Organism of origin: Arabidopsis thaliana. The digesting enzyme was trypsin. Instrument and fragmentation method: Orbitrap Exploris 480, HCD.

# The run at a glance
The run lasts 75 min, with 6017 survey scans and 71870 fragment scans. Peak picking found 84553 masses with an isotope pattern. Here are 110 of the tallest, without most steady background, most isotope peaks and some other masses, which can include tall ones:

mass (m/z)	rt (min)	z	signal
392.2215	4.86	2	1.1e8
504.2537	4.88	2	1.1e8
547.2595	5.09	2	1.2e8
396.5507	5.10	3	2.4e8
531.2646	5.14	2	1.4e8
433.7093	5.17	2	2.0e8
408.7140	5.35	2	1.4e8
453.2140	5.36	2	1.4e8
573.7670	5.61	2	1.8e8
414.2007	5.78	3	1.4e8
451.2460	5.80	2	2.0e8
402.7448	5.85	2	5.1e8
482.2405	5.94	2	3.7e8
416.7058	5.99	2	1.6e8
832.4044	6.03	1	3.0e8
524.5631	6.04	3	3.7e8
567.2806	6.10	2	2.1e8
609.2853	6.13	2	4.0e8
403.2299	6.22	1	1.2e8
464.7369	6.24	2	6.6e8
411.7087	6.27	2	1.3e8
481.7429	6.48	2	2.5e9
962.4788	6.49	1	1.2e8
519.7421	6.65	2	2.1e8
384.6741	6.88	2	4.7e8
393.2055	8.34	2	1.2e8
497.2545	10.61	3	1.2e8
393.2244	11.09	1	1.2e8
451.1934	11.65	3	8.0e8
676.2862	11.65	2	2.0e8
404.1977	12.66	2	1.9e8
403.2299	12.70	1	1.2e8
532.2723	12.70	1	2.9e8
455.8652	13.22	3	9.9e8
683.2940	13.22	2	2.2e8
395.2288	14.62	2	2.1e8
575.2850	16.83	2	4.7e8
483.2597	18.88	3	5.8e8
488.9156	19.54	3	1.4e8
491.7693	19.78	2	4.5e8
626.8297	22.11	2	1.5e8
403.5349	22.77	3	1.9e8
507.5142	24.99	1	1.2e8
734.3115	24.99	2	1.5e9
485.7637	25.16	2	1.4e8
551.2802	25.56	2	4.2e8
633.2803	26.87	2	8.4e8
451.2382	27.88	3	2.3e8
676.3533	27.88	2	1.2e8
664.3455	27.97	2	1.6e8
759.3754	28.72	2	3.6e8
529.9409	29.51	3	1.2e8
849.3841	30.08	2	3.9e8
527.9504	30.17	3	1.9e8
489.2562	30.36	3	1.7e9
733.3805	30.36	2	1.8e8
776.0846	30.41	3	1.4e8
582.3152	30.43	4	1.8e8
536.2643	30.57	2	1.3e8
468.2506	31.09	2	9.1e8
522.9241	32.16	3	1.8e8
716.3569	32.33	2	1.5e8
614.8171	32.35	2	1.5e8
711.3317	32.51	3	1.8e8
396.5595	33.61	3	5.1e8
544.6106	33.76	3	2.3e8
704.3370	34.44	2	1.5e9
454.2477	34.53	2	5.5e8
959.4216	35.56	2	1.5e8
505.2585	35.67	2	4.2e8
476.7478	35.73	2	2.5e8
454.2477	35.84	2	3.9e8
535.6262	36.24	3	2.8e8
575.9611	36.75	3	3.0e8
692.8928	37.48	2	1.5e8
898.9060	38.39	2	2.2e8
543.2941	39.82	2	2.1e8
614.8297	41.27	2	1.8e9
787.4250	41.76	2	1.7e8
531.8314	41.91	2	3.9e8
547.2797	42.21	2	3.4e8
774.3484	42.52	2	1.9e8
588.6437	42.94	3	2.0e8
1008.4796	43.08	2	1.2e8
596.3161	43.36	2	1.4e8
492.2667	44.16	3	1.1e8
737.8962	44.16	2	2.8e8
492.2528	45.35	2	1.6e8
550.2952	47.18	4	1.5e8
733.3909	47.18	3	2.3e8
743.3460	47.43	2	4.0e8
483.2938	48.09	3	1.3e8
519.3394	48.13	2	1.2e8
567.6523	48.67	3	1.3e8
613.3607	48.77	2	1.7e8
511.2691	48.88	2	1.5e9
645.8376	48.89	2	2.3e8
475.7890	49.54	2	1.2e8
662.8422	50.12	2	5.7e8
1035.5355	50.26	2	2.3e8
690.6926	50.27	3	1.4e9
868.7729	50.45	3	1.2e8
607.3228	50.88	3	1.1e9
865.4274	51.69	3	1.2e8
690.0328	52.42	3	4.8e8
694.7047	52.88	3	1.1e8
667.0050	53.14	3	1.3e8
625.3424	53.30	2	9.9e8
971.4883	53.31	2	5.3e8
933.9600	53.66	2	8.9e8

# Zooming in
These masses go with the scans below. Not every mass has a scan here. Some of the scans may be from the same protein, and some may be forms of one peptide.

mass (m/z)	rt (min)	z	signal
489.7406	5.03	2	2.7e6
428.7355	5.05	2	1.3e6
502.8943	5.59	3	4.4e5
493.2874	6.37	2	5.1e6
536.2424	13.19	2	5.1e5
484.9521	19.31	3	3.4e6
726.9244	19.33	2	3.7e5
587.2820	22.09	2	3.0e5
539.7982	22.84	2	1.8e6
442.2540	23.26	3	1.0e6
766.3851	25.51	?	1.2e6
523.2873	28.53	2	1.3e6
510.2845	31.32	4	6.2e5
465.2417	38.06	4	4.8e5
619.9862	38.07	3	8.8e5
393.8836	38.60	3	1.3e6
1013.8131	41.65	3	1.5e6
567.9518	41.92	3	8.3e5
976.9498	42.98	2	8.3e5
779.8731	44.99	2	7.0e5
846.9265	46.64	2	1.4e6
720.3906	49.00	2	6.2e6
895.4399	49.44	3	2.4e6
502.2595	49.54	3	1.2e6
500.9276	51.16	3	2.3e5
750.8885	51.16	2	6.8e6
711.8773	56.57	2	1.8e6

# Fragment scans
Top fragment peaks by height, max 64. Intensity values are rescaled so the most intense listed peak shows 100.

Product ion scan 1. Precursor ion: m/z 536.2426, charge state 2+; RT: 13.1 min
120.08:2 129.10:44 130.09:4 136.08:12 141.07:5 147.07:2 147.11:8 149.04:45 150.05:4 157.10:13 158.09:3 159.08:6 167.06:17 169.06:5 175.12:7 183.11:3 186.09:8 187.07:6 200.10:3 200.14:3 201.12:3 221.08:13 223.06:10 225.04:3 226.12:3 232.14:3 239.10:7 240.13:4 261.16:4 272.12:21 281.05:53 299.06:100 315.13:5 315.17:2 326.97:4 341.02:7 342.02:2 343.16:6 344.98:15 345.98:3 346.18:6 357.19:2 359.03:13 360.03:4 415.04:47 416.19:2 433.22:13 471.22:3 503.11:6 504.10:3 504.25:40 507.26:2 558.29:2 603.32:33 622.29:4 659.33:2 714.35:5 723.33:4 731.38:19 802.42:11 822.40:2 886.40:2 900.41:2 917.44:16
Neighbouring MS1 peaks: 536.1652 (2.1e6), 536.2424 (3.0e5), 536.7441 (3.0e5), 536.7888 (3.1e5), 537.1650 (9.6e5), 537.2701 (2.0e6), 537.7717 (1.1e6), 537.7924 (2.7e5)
Matched peaks:
  129.10 y1-H2O+
  130.09 y1-NH3+
  136.08 Y immonium
  147.11 y1+
  158.09 a2+
  169.06 b2-NH3+
  186.09 b2+
  261.16 y2+
  507.26 y4+
  558.29 y5-CH4SO+
  622.29 y5+
  659.33 y6-CH4SO+
  723.33 y6+
  822.40 y7-CH4SO+
  886.40 y7+
Call: ANYTDM[Oxidation]VNK
Assignment confidence: 90%
Other possibilities: -

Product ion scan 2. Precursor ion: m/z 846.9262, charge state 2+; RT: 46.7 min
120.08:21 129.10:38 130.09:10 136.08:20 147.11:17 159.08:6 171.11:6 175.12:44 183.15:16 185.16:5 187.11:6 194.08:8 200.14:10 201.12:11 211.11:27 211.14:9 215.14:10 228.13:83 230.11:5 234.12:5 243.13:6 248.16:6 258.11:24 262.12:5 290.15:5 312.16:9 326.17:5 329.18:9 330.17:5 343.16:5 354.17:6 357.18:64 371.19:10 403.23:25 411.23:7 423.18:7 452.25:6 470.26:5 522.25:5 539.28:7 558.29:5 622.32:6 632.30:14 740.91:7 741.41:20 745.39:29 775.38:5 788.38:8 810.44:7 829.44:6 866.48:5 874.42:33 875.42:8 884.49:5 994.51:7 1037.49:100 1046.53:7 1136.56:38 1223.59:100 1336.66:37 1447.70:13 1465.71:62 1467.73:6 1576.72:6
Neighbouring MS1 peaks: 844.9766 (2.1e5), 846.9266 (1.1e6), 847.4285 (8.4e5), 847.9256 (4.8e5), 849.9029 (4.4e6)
Matched peaks:
  136.08 Y immonium
  175.12 y1+
  187.11 internal SV
  200.14 a2+
  201.12 internal LS
  211.11 b2-NH3+
  215.14 internal EL-CO
  228.13 b2+
  230.11 internal QE-CO
  243.13 internal EL
  258.11 internal QE
  290.15 y2+
  312.16 internal ELS-H2O
  329.18 a3+
  330.17 internal ELS
  357.18 b3+
  371.19 internal QEL
  403.23 y3+
  452.25 b4-H2O+
  470.26 b4+
  539.28 b5-H2O+
  632.30 y5+
  745.39 y6+
  788.38 y13-H2O++
  874.42 y7+
  1037.49 y8+
  1136.56 y9+
  1223.59 y10+
  1336.66 y11+
  1447.70 y12-H2O+
  1465.71 y12+
Call: VQELSVYEINDLDR
Assignment confidence: 99%
Other possibilities: -

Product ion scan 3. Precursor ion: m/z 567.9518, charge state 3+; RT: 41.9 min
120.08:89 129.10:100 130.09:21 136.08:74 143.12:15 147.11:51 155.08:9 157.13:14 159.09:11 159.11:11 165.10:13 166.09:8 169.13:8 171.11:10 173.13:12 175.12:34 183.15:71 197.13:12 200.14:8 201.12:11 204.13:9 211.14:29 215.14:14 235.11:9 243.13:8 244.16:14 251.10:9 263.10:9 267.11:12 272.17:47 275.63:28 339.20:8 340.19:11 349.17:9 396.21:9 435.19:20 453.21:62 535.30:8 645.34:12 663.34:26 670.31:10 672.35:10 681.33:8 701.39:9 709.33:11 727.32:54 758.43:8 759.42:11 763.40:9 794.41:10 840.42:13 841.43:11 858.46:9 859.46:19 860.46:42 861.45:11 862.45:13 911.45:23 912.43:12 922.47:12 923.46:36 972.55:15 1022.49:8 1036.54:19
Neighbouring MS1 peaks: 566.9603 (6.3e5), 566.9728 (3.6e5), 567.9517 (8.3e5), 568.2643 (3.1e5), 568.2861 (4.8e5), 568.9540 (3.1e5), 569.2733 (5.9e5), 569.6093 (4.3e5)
Matched peaks:
  120.08 F immonium
  129.10 y1-H2O+
  130.09 y1-NH3+
  147.11 y1+
  166.09 y3-H2O++
  267.11 b2+
  275.63 b5++
  339.20 internal PLQ
  349.17 y3+
  396.21 b7++
  435.19 b4-H2O+
  453.21 b4+
  645.34 b6-H2O+
  663.34 b6+
  670.31 y6+
  727.32 y7+
  840.42 y8+
  862.45 b8+
  911.45 y9+
  1022.49 y10-NH3+
Call: HESVPLQAIGSSFSDK
Assignment confidence: 99%
Other possibilities: -

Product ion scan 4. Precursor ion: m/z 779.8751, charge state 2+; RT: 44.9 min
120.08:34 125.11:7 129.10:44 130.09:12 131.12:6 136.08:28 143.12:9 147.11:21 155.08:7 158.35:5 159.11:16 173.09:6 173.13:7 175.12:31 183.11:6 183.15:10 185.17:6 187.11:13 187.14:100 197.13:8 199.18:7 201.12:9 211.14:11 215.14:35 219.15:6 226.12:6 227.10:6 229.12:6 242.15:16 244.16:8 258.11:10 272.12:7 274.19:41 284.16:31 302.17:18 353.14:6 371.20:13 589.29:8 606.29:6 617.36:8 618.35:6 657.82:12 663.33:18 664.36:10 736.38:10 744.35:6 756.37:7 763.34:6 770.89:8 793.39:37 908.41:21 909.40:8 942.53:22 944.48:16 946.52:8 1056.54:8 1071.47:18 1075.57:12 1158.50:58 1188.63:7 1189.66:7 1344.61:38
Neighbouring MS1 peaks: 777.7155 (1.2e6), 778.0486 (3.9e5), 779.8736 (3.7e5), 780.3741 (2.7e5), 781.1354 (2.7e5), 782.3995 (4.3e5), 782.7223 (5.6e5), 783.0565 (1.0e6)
Matched peaks:
  120.08 F immonium
  136.08 Y immonium
  159.11 internal SV-CO
  173.13 internal IS-CO
  175.12 y1+
  183.11 internal IS-H2O
  187.11 internal SV
  187.14 a2+
  197.13 b2-H2O+
  201.12 internal IS
  215.14 b2+
  274.19 y2+
  284.16 b3-H2O+
  302.17 b3+
  589.29 y5+
  736.38 y6+
  793.39 y7+
  908.41 y8+
  1071.47 y9+
  1158.50 y10+
  1344.61 y12+
Call: TISVSYDGFAEDVR
Assignment confidence: 99%
Other possibilities: -

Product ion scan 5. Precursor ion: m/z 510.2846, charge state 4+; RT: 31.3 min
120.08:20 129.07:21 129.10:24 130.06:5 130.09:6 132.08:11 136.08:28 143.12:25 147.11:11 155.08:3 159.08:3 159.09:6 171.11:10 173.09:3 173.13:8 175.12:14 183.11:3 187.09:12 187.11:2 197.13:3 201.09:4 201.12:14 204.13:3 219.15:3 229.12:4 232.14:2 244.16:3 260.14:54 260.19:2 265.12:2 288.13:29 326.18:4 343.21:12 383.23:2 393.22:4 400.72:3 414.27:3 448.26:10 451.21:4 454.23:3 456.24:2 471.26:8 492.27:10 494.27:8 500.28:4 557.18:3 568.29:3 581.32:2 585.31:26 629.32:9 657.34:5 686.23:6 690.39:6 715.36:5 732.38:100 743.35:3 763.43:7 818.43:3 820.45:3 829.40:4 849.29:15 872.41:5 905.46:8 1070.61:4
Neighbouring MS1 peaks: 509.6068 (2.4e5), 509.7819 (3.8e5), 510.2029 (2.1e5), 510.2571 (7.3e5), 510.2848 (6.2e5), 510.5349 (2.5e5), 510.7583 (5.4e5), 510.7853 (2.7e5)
Matched peaks:
  129.10 y1-H2O+
  130.09 y1-NH3+
  147.11 y1+
  187.11 y2-NH3+
  201.12 a2+
  204.13 y2+
  229.12 b2+
  456.24 internal PTKE
  715.36 y7-NH3+
  732.38 y7+
  763.43 y14++
  820.45 y15++
  1070.61 y10+
Call: VEAVNPTKEPLKSDLVNGK
Assignment confidence: 90%
Other possibilities: -

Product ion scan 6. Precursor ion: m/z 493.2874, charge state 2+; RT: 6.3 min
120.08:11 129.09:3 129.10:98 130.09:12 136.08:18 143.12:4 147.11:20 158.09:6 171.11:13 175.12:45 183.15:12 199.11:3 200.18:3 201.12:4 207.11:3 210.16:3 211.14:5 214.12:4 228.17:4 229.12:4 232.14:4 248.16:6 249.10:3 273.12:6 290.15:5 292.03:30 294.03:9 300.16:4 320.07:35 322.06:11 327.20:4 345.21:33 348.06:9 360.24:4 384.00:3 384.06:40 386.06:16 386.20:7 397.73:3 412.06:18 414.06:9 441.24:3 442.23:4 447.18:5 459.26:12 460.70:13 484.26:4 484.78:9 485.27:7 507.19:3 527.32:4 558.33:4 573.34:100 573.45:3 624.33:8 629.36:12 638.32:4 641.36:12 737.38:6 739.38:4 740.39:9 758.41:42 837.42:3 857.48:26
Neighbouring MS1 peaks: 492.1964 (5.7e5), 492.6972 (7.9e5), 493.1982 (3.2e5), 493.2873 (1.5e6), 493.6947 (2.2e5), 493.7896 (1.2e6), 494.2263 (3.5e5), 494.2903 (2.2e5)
Matched peaks:
  129.10 y1-H2O+
  130.09 y1-NH3+
  147.11 y1+
  200.18 a2+
  210.16 b2-H2O+
  211.14 b2-NH3+
  228.17 b2+
  248.16 y2+
  300.16 internal VEA
  327.20 y3-H2O+
  345.21 y3+
  442.23 y4-NH3+
  459.26 y4+
  527.32 b5+
  558.33 y5+
  624.33 b6-NH3+
  629.36 y6+
  641.36 b6+
  740.39 y7-H2O+
  758.41 y7+
  857.48 y8+
Call: KVEAVNPTK
Assignment confidence: 99%
Other possibilities: -

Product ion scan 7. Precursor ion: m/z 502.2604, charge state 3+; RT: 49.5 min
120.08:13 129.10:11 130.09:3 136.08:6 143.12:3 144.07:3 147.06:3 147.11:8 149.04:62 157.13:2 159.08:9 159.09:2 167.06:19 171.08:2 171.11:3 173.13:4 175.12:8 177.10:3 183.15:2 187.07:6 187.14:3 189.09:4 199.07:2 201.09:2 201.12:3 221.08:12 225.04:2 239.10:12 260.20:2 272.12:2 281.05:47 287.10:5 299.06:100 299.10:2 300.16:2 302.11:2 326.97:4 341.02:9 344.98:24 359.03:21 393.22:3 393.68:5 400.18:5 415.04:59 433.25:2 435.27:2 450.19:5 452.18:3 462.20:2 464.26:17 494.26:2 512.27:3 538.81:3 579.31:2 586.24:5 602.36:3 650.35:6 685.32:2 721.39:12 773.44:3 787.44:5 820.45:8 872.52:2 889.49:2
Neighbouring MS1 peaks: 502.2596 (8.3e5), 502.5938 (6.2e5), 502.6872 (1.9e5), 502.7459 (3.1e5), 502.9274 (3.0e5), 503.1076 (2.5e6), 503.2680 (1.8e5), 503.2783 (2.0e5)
Matched peaks:
  129.10 y1-H2O+
  130.09 y1-NH3+
  147.11 y1+
  159.08 a2+
  159.09 W immonium
  187.07 b2+
  260.20 y2+
  300.16 b3+
  433.25 y3-NH3+
  579.31 y4+
  586.24 b6+
  650.35 y5+
  685.32 b7+
  721.39 y6+
  820.45 y7+
Call: DALGNDVVAAEW[Trp->Kynurenin]LK
Assignment confidence: 40%
Other possibilities: -

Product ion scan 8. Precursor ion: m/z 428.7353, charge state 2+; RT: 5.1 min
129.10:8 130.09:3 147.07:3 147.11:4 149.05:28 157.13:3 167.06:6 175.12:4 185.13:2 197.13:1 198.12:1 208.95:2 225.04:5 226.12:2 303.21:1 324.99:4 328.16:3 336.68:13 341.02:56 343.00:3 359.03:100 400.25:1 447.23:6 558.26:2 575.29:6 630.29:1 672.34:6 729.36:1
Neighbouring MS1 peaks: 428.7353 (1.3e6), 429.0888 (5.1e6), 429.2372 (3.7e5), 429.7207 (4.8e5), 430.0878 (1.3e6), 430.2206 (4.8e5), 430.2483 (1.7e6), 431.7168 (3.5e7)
Matched peaks:
  157.13 a2+
  175.12 y1+
  185.13 b2+
  328.16 y6-NH3++
  336.68 y6++
  447.23 y4+
  558.26 y5-NH3+
  575.29 y5+
  672.34 y6+
Call: LAPQGSQR
Assignment confidence: 99%
Other possibilities: -

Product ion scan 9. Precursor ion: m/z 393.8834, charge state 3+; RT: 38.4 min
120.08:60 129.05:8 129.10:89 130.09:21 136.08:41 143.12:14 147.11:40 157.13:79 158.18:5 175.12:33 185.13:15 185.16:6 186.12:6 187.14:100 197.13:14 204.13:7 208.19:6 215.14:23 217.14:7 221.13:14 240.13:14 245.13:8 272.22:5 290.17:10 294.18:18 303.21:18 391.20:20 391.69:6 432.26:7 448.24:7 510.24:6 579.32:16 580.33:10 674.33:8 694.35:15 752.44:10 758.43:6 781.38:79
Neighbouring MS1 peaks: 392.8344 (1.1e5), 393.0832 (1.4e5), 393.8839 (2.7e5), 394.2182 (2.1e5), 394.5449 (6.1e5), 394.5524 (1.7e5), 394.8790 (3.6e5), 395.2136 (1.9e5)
Matched peaks:
  120.08 F immonium
  157.13 a2+
  175.12 y1+
  185.13 b2+
  187.14 internal LT-CO
  197.13 internal LT-H2O
  215.14 internal LT
  290.17 y4++
  303.21 y2+
  391.20 y6++
  432.26 y3+
  694.35 y5+
  781.38 y6+
Call: ALTLSDFEKR
Assignment confidence: 99%
Other possibilities: -

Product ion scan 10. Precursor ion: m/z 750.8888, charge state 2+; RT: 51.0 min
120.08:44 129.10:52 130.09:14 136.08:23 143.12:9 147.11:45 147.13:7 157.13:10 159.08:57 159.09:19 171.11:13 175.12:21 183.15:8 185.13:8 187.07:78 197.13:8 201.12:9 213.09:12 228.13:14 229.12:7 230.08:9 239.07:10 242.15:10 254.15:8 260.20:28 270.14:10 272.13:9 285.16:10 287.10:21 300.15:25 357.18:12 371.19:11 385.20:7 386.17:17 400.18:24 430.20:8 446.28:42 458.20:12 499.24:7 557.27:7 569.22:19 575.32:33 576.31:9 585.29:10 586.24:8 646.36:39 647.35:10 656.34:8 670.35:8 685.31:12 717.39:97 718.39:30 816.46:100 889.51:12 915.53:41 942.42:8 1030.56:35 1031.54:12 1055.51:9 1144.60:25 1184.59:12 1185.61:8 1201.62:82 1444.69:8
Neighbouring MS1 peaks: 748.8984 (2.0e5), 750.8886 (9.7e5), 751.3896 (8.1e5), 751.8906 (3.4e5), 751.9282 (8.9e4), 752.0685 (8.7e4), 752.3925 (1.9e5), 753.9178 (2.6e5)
Matched peaks:
  129.10 y1-H2O+
  130.09 y1-NH3+
  143.12 internal LG-CO
  147.11 y1+
  157.13 internal AL-CO
  159.08 a2+
  159.09 W immonium
  171.11 internal LG
  185.13 internal AL
  187.07 b2+
  230.08 internal ND
  242.15 internal ALG
  260.20 y2+
  272.13 internal AAE
  285.16 internal LGN
  287.10 internal GND
  300.15 b3+
  357.18 b4+
  371.19 internal VAAE
  386.17 internal GNDV
  400.18 internal LGND
  446.28 y3+
  569.22 b6-NH3+
  575.32 y4+
  586.24 b6+
  646.36 y5+
  685.31 b7+
  717.39 y6+
  816.46 y7+
  915.53 y8+
  1030.56 y9+
  1055.51 b11+
  1144.60 y10+
  1184.59 y11-NH3+
  1201.62 y11+
Call: DALGNDVVAAEWLK
Assignment confidence: 99%
Other possibilities: -

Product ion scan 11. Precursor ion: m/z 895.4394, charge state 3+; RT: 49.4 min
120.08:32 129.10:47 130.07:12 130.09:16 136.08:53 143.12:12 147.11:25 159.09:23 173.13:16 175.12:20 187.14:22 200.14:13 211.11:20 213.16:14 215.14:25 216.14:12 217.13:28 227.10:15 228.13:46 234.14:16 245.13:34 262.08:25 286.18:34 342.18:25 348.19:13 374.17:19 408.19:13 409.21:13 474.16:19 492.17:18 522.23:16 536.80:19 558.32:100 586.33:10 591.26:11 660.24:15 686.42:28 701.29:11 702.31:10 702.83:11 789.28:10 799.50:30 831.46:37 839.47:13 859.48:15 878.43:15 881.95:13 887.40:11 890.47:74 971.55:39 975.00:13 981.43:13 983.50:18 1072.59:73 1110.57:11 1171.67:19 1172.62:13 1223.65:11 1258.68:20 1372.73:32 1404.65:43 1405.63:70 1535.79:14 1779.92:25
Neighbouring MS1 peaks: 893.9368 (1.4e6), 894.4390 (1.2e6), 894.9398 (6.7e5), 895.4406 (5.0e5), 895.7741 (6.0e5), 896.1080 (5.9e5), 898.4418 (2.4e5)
Matched peaks:
  120.08 F immonium
  129.10 y1-H2O+
  130.09 y1-NH3+
  136.08 Y immonium
  147.11 y1+
  159.09 W immonium
  200.14 a2+
  211.11 b2-NH3+
  217.13 internal PF-CO
  228.13 b2+
  234.14 y2+
  245.13 internal PF
  262.08 internal NM[Oxidation]
  342.18 b3+
  348.19 y3+
  492.17 internal NM[Oxidation]ET
  536.80 y10++
  558.32 y5+
  586.33 y11++
  686.42 y6+
  701.29 b6-H2O+
  799.50 y7+
  881.95 y16-NH3++
  890.47 y16++
  971.55 y9+
  975.00 y17-NH3++
  983.50 y17++
  1072.59 y10+
  1171.67 y11+
  1258.68 y12+
  1372.73 y13+
  1535.79 y14+
  1779.92 y16+
Call: VQNM[Oxidation]ETWPFYNSVTGDIKPLNSK
Assignment confidence: 99%
Other possibilities: -

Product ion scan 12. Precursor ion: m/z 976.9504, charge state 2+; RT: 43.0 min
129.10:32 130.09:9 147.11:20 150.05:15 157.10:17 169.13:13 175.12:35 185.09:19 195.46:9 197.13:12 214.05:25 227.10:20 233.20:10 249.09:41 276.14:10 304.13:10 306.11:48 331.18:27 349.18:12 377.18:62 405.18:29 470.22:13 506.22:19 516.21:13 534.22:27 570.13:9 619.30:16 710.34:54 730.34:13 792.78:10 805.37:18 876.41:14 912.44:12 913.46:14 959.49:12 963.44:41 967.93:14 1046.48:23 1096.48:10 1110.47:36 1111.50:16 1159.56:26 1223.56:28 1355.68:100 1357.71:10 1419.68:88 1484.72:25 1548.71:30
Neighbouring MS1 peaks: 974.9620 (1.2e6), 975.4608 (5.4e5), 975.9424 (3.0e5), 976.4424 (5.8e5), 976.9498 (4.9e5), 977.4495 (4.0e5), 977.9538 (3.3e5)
Matched peaks:
  129.10 internal GV-CO
  157.10 internal GV
  169.13 internal PV-CO
  175.12 y1+
  185.09 b2-CH4SO+
  197.13 internal PV
  227.10 internal EP
  249.09 b2+
  304.13 internal M[Oxidation]GV
  306.11 b3+
  377.18 y3+
  405.18 b4+
  470.22 b5-CH4SO+
  506.22 y4+
  516.21 b5-H2O+
  534.22 b5+
  619.30 y5+
  710.34 y13++
  730.34 b7+
  805.37 y7+
  876.41 y8+
  963.44 y9+
  967.93 precursor-H2O++
  1046.48 y10-CH4SO+
  1110.47 y10+
  1159.56 y11-CH4SO+
  1223.56 y11+
  1355.68 y13-CH4SO+
  1419.68 y13+
  1484.72 y14-CH4SO+
  1548.71 y14+
Call: TM[Oxidation]GVEPVIM[Oxidation]SAGELESDR
Assignment confidence: 99%
Other possibilities: -

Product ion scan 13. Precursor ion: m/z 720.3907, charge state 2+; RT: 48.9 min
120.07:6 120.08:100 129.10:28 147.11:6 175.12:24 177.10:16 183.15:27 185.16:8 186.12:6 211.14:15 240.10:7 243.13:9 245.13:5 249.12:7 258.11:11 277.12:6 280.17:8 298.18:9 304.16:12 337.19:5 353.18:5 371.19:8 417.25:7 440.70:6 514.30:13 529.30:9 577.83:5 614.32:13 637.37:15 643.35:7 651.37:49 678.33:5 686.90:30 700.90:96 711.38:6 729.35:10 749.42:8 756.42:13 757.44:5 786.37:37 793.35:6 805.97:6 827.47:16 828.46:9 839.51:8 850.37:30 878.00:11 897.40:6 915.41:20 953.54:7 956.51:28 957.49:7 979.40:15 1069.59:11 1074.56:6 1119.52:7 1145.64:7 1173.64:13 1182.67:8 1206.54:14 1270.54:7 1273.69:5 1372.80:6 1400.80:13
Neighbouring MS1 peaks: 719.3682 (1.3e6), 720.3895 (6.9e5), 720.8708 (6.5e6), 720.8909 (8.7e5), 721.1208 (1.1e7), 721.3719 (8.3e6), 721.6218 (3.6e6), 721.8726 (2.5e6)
Matched peaks:
  175.12 y1+
  240.10 b2-H2O+
  258.11 b2+
  304.16 y2+
  353.18 b3-H2O+
  371.19 b3+
  417.25 y3+
  514.30 y4+
  643.35 y5+
  711.38 precursor-H2O++
  756.42 y6+
  827.47 y7+
  956.51 y8+
  1069.59 y9+
  1182.67 y10+
Call: QELLEAIEPLER
Assignment confidence: 99%
Other possibilities: -

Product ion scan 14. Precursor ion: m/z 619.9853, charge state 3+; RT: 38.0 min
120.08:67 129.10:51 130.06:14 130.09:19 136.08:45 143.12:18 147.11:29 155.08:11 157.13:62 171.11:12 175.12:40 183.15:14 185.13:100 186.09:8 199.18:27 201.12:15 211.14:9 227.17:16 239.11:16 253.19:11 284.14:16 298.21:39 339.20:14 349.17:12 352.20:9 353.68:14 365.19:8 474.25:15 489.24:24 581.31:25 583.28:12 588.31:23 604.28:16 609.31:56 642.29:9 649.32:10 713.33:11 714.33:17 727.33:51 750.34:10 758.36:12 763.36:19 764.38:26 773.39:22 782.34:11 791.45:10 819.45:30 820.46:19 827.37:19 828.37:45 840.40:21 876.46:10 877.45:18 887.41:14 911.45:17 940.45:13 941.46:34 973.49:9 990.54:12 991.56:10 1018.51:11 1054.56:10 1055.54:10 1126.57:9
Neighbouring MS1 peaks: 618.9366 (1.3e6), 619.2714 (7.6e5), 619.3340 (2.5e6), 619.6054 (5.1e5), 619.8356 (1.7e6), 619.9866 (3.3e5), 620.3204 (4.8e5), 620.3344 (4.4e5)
Against scan 3, this peptide measures about 156.10 Da heavier. Recurring here: that scan's y1+, y3+, y7+, y8+ and y9+. Moved by the same mass, divided by the ion's charge: scan 3's b4+ to 609.31 (b5+ here), b5++ to 353.68 (b6++ here), b6+ to 819.45 (b7+ here), b7++ to 474.25 (b8++ here).
Matched peaks:
  120.08 F immonium
  129.10 y1-H2O+
  130.09 y1-NH3+
  147.11 y1+
  339.20 internal PLQ
  349.17 y3+
  353.68 b6++
  474.25 b8++
  581.31 a5+
  583.28 y5+
  609.31 b5+
  727.33 y7+
  791.45 a7+
  819.45 b7+
  840.40 y8+
  911.45 y9+
Call: RHESVPLQAIGSSFSDK
Assignment confidence: 99%
Other possibilities: -
Looks chimeric with: THLYGWEAENAVENAR [z=3] - y1+ 175.12, b2+ 239.11, b3+ 352.20, y4+ 489.24, y5+ 588.31, b6+ 758.36, y7+ 773.39

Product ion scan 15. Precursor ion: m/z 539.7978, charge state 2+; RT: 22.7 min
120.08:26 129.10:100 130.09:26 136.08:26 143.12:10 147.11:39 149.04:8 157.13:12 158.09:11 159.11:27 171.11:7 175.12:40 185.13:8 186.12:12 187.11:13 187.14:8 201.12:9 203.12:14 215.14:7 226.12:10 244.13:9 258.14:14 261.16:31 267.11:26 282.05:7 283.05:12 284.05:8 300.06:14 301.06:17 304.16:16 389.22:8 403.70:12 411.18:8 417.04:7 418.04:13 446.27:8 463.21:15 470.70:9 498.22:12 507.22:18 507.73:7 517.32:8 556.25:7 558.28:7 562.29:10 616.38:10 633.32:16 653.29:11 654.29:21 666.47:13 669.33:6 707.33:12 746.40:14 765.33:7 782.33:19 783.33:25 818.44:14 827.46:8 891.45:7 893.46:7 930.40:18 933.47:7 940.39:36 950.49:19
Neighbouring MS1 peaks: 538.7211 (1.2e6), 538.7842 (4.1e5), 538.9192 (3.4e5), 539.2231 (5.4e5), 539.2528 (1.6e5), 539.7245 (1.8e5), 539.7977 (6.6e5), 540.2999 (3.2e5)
Matched peaks:
  120.08 F immonium
  129.10 y1-H2O+
  130.09 y1-NH3+
  147.11 y1+
  186.12 b2+
  244.13 y2-NH3+
  258.14 internal AVS
  261.16 y2+
  389.22 internal GFLA
  446.27 b4+
  463.21 y4+
  517.32 b5+
  562.29 y5+
  616.38 b6+
  633.32 y6+
  746.40 y7+
  818.44 b8+
  893.46 y8+
  933.47 y9-NH3+
  950.49 y9+
Call: KGFLAVSDNK
Assignment confidence: 99%
Other possibilities: -

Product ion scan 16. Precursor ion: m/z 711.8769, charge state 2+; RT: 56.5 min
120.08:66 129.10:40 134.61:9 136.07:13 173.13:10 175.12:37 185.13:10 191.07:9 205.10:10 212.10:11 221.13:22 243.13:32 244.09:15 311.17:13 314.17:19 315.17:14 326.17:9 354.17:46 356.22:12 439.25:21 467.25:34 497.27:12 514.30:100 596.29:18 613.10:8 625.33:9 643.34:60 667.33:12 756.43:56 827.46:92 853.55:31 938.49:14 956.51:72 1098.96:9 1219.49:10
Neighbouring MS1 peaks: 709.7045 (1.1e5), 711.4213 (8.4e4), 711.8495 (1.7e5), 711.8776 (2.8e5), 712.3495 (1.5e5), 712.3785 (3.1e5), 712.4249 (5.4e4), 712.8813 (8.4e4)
Relative to scan 13, this peptide measures about 17.03 Da lighter. The peaks in common include scan 13's y1+, y4+, y5+, y6+, y7+ and y8+. Shifted by that mass: scan 13's b3+ to 354.17.
Matched peaks:
  175.12 y1+
  185.13 internal AI
  243.13 internal EL
  314.17 internal LEA
  326.17 a3+
  354.17 b3+
  356.22 internal ELL
  439.25 a4+
  467.25 b4+
  497.27 y4-NH3+
  514.30 y4+
  596.29 b5+
  625.33 y5-H2O+
  643.34 y5+
  667.33 b6+
  756.43 y6+
  827.46 y7+
  938.49 y8-H2O+
  956.51 y8+
Call: [Gln->pyro-Glu]-QELLEAIEPLER
Assignment confidence: 99%
Other possibilities: -

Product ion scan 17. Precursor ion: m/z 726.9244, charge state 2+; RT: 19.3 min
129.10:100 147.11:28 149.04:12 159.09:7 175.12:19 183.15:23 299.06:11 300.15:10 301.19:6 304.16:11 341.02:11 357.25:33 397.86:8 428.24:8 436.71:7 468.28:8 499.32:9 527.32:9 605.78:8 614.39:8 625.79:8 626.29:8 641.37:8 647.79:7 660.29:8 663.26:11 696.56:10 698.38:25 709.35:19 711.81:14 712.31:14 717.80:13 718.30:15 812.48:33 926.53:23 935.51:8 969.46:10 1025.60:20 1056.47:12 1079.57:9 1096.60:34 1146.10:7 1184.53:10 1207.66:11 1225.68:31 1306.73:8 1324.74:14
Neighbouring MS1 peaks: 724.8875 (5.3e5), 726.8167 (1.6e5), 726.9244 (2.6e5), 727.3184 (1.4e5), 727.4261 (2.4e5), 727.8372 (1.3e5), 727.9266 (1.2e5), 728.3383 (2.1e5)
Compared with scan 6, the neutral mass is about 467.27 Da heavier. Shared peaks include that scan's b5+, b6+ and y1+. Shifted by that mass: that scan's y3+ to 812.48 (y7+ here), y4+ to 926.53 (y8+ here), y5+ to 1025.60 (y9+ here), y7+ to 1225.68 (y11+ here), y8+ to 1324.74 (y12+ here).
Matched peaks:
  129.10 y1-H2O+
  147.11 y1+
  300.15 internal VEA
  357.25 y3+
  428.24 b4+
  468.28 y4-H2O+
  499.32 a5+
  527.32 b5+
  614.39 y5+
  641.37 b6+
  812.48 y7+
  926.53 y8+
  1025.60 y9+
  1079.57 b10-NH3+
  1096.60 b10+
  1207.66 y11-H2O+
  1225.68 y11+
  1306.73 b12+
  1324.74 y12+
Call: KVEAVNPTKEPLK
Assignment confidence: 99%
Other possibilities: -

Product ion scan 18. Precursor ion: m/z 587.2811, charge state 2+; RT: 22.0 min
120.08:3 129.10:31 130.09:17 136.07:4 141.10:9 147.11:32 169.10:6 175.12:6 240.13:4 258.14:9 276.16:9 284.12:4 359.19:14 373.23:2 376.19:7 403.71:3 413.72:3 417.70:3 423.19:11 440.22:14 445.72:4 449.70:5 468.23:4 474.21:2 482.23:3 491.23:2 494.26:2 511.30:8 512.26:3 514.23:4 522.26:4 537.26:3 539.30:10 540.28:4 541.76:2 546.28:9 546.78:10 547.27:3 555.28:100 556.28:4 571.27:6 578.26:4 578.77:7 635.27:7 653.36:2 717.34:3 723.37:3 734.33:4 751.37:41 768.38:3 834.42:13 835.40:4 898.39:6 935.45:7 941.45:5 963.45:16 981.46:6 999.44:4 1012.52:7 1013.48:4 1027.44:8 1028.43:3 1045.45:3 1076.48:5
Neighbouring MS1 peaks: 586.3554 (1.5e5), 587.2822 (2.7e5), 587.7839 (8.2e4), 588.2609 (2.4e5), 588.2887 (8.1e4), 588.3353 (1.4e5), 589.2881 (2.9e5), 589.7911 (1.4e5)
Matched peaks:
  129.10 y1-H2O+
  130.09 y1-NH3+
  141.10 a2+
  147.11 y1+
  169.10 b2+
  258.14 y2-H2O+
  276.16 y2+
  284.12 b3+
  359.19 y3-CH4SO+
  376.19 b7++
  423.19 y3+
  440.22 b4+
  445.72 y7++
  449.70 b8++
  511.30 a5+
  514.23 b9++
  522.26 b5-NH3+
  539.30 b5+
  555.28 precursor-CH4SO++
  571.27 y5-CH4SO+
  578.77 precursor-NH3++
  635.27 y5+
  734.33 y6+
  751.37 b7+
  898.39 b8+
  963.45 b9-CH4SO+
  1027.44 b9+
  1076.48 y9+
Call: PADRVPDM[Oxidation]EK
Assignment confidence: 99%
Other possibilities: -

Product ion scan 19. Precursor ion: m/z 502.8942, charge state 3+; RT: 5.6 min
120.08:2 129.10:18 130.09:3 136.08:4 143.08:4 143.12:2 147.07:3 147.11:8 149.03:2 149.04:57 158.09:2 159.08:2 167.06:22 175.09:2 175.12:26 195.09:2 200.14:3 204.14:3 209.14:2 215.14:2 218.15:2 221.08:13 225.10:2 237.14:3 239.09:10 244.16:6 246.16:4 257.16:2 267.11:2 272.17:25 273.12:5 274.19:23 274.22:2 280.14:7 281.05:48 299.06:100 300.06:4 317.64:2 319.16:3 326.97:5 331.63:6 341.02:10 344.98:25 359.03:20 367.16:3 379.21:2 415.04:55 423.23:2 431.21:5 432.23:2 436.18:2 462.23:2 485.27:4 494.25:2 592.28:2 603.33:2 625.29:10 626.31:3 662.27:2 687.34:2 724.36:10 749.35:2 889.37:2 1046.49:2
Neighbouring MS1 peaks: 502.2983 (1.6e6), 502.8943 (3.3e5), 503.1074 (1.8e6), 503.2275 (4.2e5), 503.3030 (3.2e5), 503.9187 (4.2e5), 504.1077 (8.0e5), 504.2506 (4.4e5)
Matched peaks:
  158.09 y1-NH3+
  175.12 y1+
  267.11 b2+
  272.17 y2+
  331.63 b6++
  367.16 b7++
  662.27 b6+
  687.34 y6+
  889.37 b9-H2O+
Call: [Acetyl]-SHSHGNASSVNDPR
Assignment confidence: 90%
Other possibilities: -

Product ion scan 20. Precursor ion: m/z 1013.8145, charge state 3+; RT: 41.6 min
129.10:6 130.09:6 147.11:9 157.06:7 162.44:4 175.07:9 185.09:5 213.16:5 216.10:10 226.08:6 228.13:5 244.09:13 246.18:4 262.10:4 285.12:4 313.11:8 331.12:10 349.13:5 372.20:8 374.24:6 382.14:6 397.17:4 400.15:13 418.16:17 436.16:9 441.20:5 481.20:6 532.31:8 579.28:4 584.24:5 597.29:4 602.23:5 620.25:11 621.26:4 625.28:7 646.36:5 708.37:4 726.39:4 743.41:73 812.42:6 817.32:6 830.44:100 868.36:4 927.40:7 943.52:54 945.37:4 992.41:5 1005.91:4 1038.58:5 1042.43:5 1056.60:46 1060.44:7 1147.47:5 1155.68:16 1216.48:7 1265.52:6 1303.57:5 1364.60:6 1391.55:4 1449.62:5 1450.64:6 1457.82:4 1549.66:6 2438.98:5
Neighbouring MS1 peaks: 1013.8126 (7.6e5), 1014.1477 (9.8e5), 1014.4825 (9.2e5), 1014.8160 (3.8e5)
Matched peaks:
  129.10 y1-H2O+
  130.09 y1-NH3+
  147.11 y1+
  157.06 b2-H2O+
  175.07 b2+
  185.09 internal SP
  213.16 internal VL
  216.10 internal SQ
  228.13 internal QV
  244.09 b3-H2O+
  246.18 y2+
  262.10 b3+
  331.12 b4-H2O+
  349.13 b4+
  372.20 y8++
  374.24 y4+
  397.17 internal PSPD
  418.16 b5-H2O+
  436.16 b5+
  441.20 internal PDLD
  532.31 y6+
  602.23 b7-H2O+
  620.25 b7+
  625.28 internal PSPDLD
  726.39 y8-NH3+
  743.41 y8+
  812.42 y9-H2O+
  830.44 y9+
  927.40 b10-H2O+
  943.52 y10+
  1038.58 y11-H2O+
  1042.43 b11-H2O+
  1056.60 y11+
  1060.44 b11+
  1147.47 b12+
  1155.68 y12+
  1216.48 b13-H2O+
Call: SSSSSPSPDLDSSSSSSSSQVLLSPNGTGAVK
Assignment confidence: 99%
Other possibilities: -

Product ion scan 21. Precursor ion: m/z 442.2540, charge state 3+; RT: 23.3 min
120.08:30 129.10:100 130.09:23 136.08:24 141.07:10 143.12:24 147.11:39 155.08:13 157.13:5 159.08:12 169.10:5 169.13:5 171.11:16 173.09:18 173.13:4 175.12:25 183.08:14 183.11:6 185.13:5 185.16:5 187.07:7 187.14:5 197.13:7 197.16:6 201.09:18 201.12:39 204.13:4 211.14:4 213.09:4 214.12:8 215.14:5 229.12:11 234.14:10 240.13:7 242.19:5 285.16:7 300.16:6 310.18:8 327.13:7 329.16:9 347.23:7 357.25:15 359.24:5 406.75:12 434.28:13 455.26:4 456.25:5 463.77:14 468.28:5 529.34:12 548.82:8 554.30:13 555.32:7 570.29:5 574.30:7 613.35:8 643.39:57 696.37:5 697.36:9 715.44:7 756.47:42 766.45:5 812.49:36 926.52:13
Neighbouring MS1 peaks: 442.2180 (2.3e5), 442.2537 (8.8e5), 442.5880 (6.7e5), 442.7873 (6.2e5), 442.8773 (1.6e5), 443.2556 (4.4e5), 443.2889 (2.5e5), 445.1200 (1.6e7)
Compared with scan 17, this peptide measures about 128.09 Da lighter. The peaks in common include that scan's y1+, y3+, y7+ and y8+. Moved by the same mass: scan 17's b4+ to 300.16 (b3+ here).
Matched peaks:
  129.10 y1-H2O+
  130.09 y1-NH3+
  147.11 y1+
  201.12 a2+
  229.12 b2+
  242.19 y2-H2O+
  285.16 internal AVN
  300.16 b3+
  357.25 y3+
  406.75 y7++
  455.26 y8-NH3++
  456.25 internal PTKE
  463.77 y8++
  468.28 y4-H2O+
  548.82 y10++
  613.35 y11++
  715.44 y6+
  812.49 y7+
  926.52 y8+
Call: VEAVNPTKEPLK
Assignment confidence: 99%
Other possibilities: -

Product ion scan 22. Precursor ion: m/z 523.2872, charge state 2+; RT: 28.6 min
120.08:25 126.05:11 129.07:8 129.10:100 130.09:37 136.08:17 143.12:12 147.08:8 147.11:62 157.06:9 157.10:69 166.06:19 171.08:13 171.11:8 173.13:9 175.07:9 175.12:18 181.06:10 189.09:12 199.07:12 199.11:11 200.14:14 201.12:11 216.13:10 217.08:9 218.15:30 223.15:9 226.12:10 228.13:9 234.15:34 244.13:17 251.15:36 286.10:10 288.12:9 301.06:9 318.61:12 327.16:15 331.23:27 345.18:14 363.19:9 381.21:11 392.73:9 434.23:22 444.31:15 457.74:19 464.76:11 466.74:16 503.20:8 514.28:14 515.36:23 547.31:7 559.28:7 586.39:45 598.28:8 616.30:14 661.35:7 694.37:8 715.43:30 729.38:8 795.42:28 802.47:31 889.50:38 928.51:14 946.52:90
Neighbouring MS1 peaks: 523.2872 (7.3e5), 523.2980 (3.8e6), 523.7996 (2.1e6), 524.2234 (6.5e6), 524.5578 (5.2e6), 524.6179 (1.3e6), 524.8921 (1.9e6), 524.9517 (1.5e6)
Matched peaks:
  120.08 F immonium
  129.10 y1-H2O+
  130.09 y1-NH3+
  147.11 y1+
  223.15 a2+
  251.15 b2+
  381.21 y3+
  457.74 y8-H2O++
  466.74 y8++
  514.28 precursor-H2O++
  694.37 y6+
  795.42 y7+
Call: LHTVVDSFK
Assignment confidence: 98%
Other possibilities: -

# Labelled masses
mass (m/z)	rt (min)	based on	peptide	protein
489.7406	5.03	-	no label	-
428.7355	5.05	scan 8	LAPQGSQR	SMT1
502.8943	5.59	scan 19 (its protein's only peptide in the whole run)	[Acetyl]-SHSHGNASSVNDPR	At5g07960 (rests on one peptide)
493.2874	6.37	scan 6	KVEAVNPTK	PAP4 (or a close relative)
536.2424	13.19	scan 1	ANYTDM[Oxidation]VNK	SMT1
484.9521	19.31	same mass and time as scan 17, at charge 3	KVEAVNPTKEPLK	PAP4 (or a close relative)
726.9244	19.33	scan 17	KVEAVNPTKEPLK	PAP4 (or a close relative)
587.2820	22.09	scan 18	PADRVPDM[Oxidation]EK	petC
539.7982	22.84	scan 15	KGFLAVSDNK	PPL1
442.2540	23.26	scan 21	VEAVNPTKEPLK	PAP4 (or a close relative)
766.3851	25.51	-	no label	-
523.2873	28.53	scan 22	LHTVVDSFK	PPL1
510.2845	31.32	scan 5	VEAVNPTKEPLKSDLVNGK	PAP4
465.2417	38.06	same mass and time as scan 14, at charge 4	RHESVPLQAIGSSFSDK	PKP1
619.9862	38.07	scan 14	RHESVPLQAIGSSFSDK	PKP1
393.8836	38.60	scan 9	ALTLSDFEKR	APE1 (A0A384KYJ2)
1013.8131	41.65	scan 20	SSSSSPSPDLDSSSSSSSSQVLLSPNGTGAVK	PKP1
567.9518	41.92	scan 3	HESVPLQAIGSSFSDK	PKP1
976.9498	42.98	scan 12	TM[Oxidation]GVEPVIM[Oxidation]SAGELESDR	Ribulose bisphosphate carboxylase/oxygenase activase, chloroplastic (A0A5S9WTY3)
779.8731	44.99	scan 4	TISVSYDGFAEDVR	PKP1
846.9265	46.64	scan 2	VQELSVYEINDLDR	AOC1
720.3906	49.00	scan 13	QELLEAIEPLER	PAP4
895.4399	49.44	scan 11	VQNM[Oxidation]ETWPFYNSVTGDIKPLNSK	PAP4
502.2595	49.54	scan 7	DALGNDVVAAEW[Trp->Kynurenin]LK (only a guess)	petC, if the peptide is right
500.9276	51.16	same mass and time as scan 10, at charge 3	DALGNDVVAAEWLK	petC
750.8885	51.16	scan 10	DALGNDVVAAEWLK	petC
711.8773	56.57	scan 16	[Gln->pyro-Glu]-QELLEAIEPLER	PAP4

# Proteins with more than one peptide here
- Scans 1 and 8: 2 peptides of Cycloartenol-C-24-methyltransferase (SMT1, Q9LM02). These scans cover residues 39-47 and 296-303 of its 336 residues.
- Scans 3, 4, 14 and 20: 4 peptides of Plastidial pyruvate kinase 1, chloroplastic (PKP1, Q9LIK0). These scans cover residues 49-80, 221-234 and 468-484 of its 596 residues.
- Scans 5, 6, 11, 13, 16, 17 and 21: 6 peptides of Probable plastid-lipid-associated protein 4, chloroplastic (PAP4, Q9LU85). These scans cover residues 76-87, 105-124 and 160-182 of its 242 residues. 3 of the peptides could also come from a close relative.
- Scans 10 and 18: 2 peptides of Cytochrome b6-f complex iron-sulfur subunit, chloroplastic (petC, Q9ZR03). These scans cover residues 55-64 and 107-120 of its 229 residues. Scan 7 may belong here too.
- Scans 15 and 22: 2 peptides of PsbP-like protein 1, chloroplastic (PPL1, P82538). These scans cover residues 79-88 and 219-227 of its 230 residues.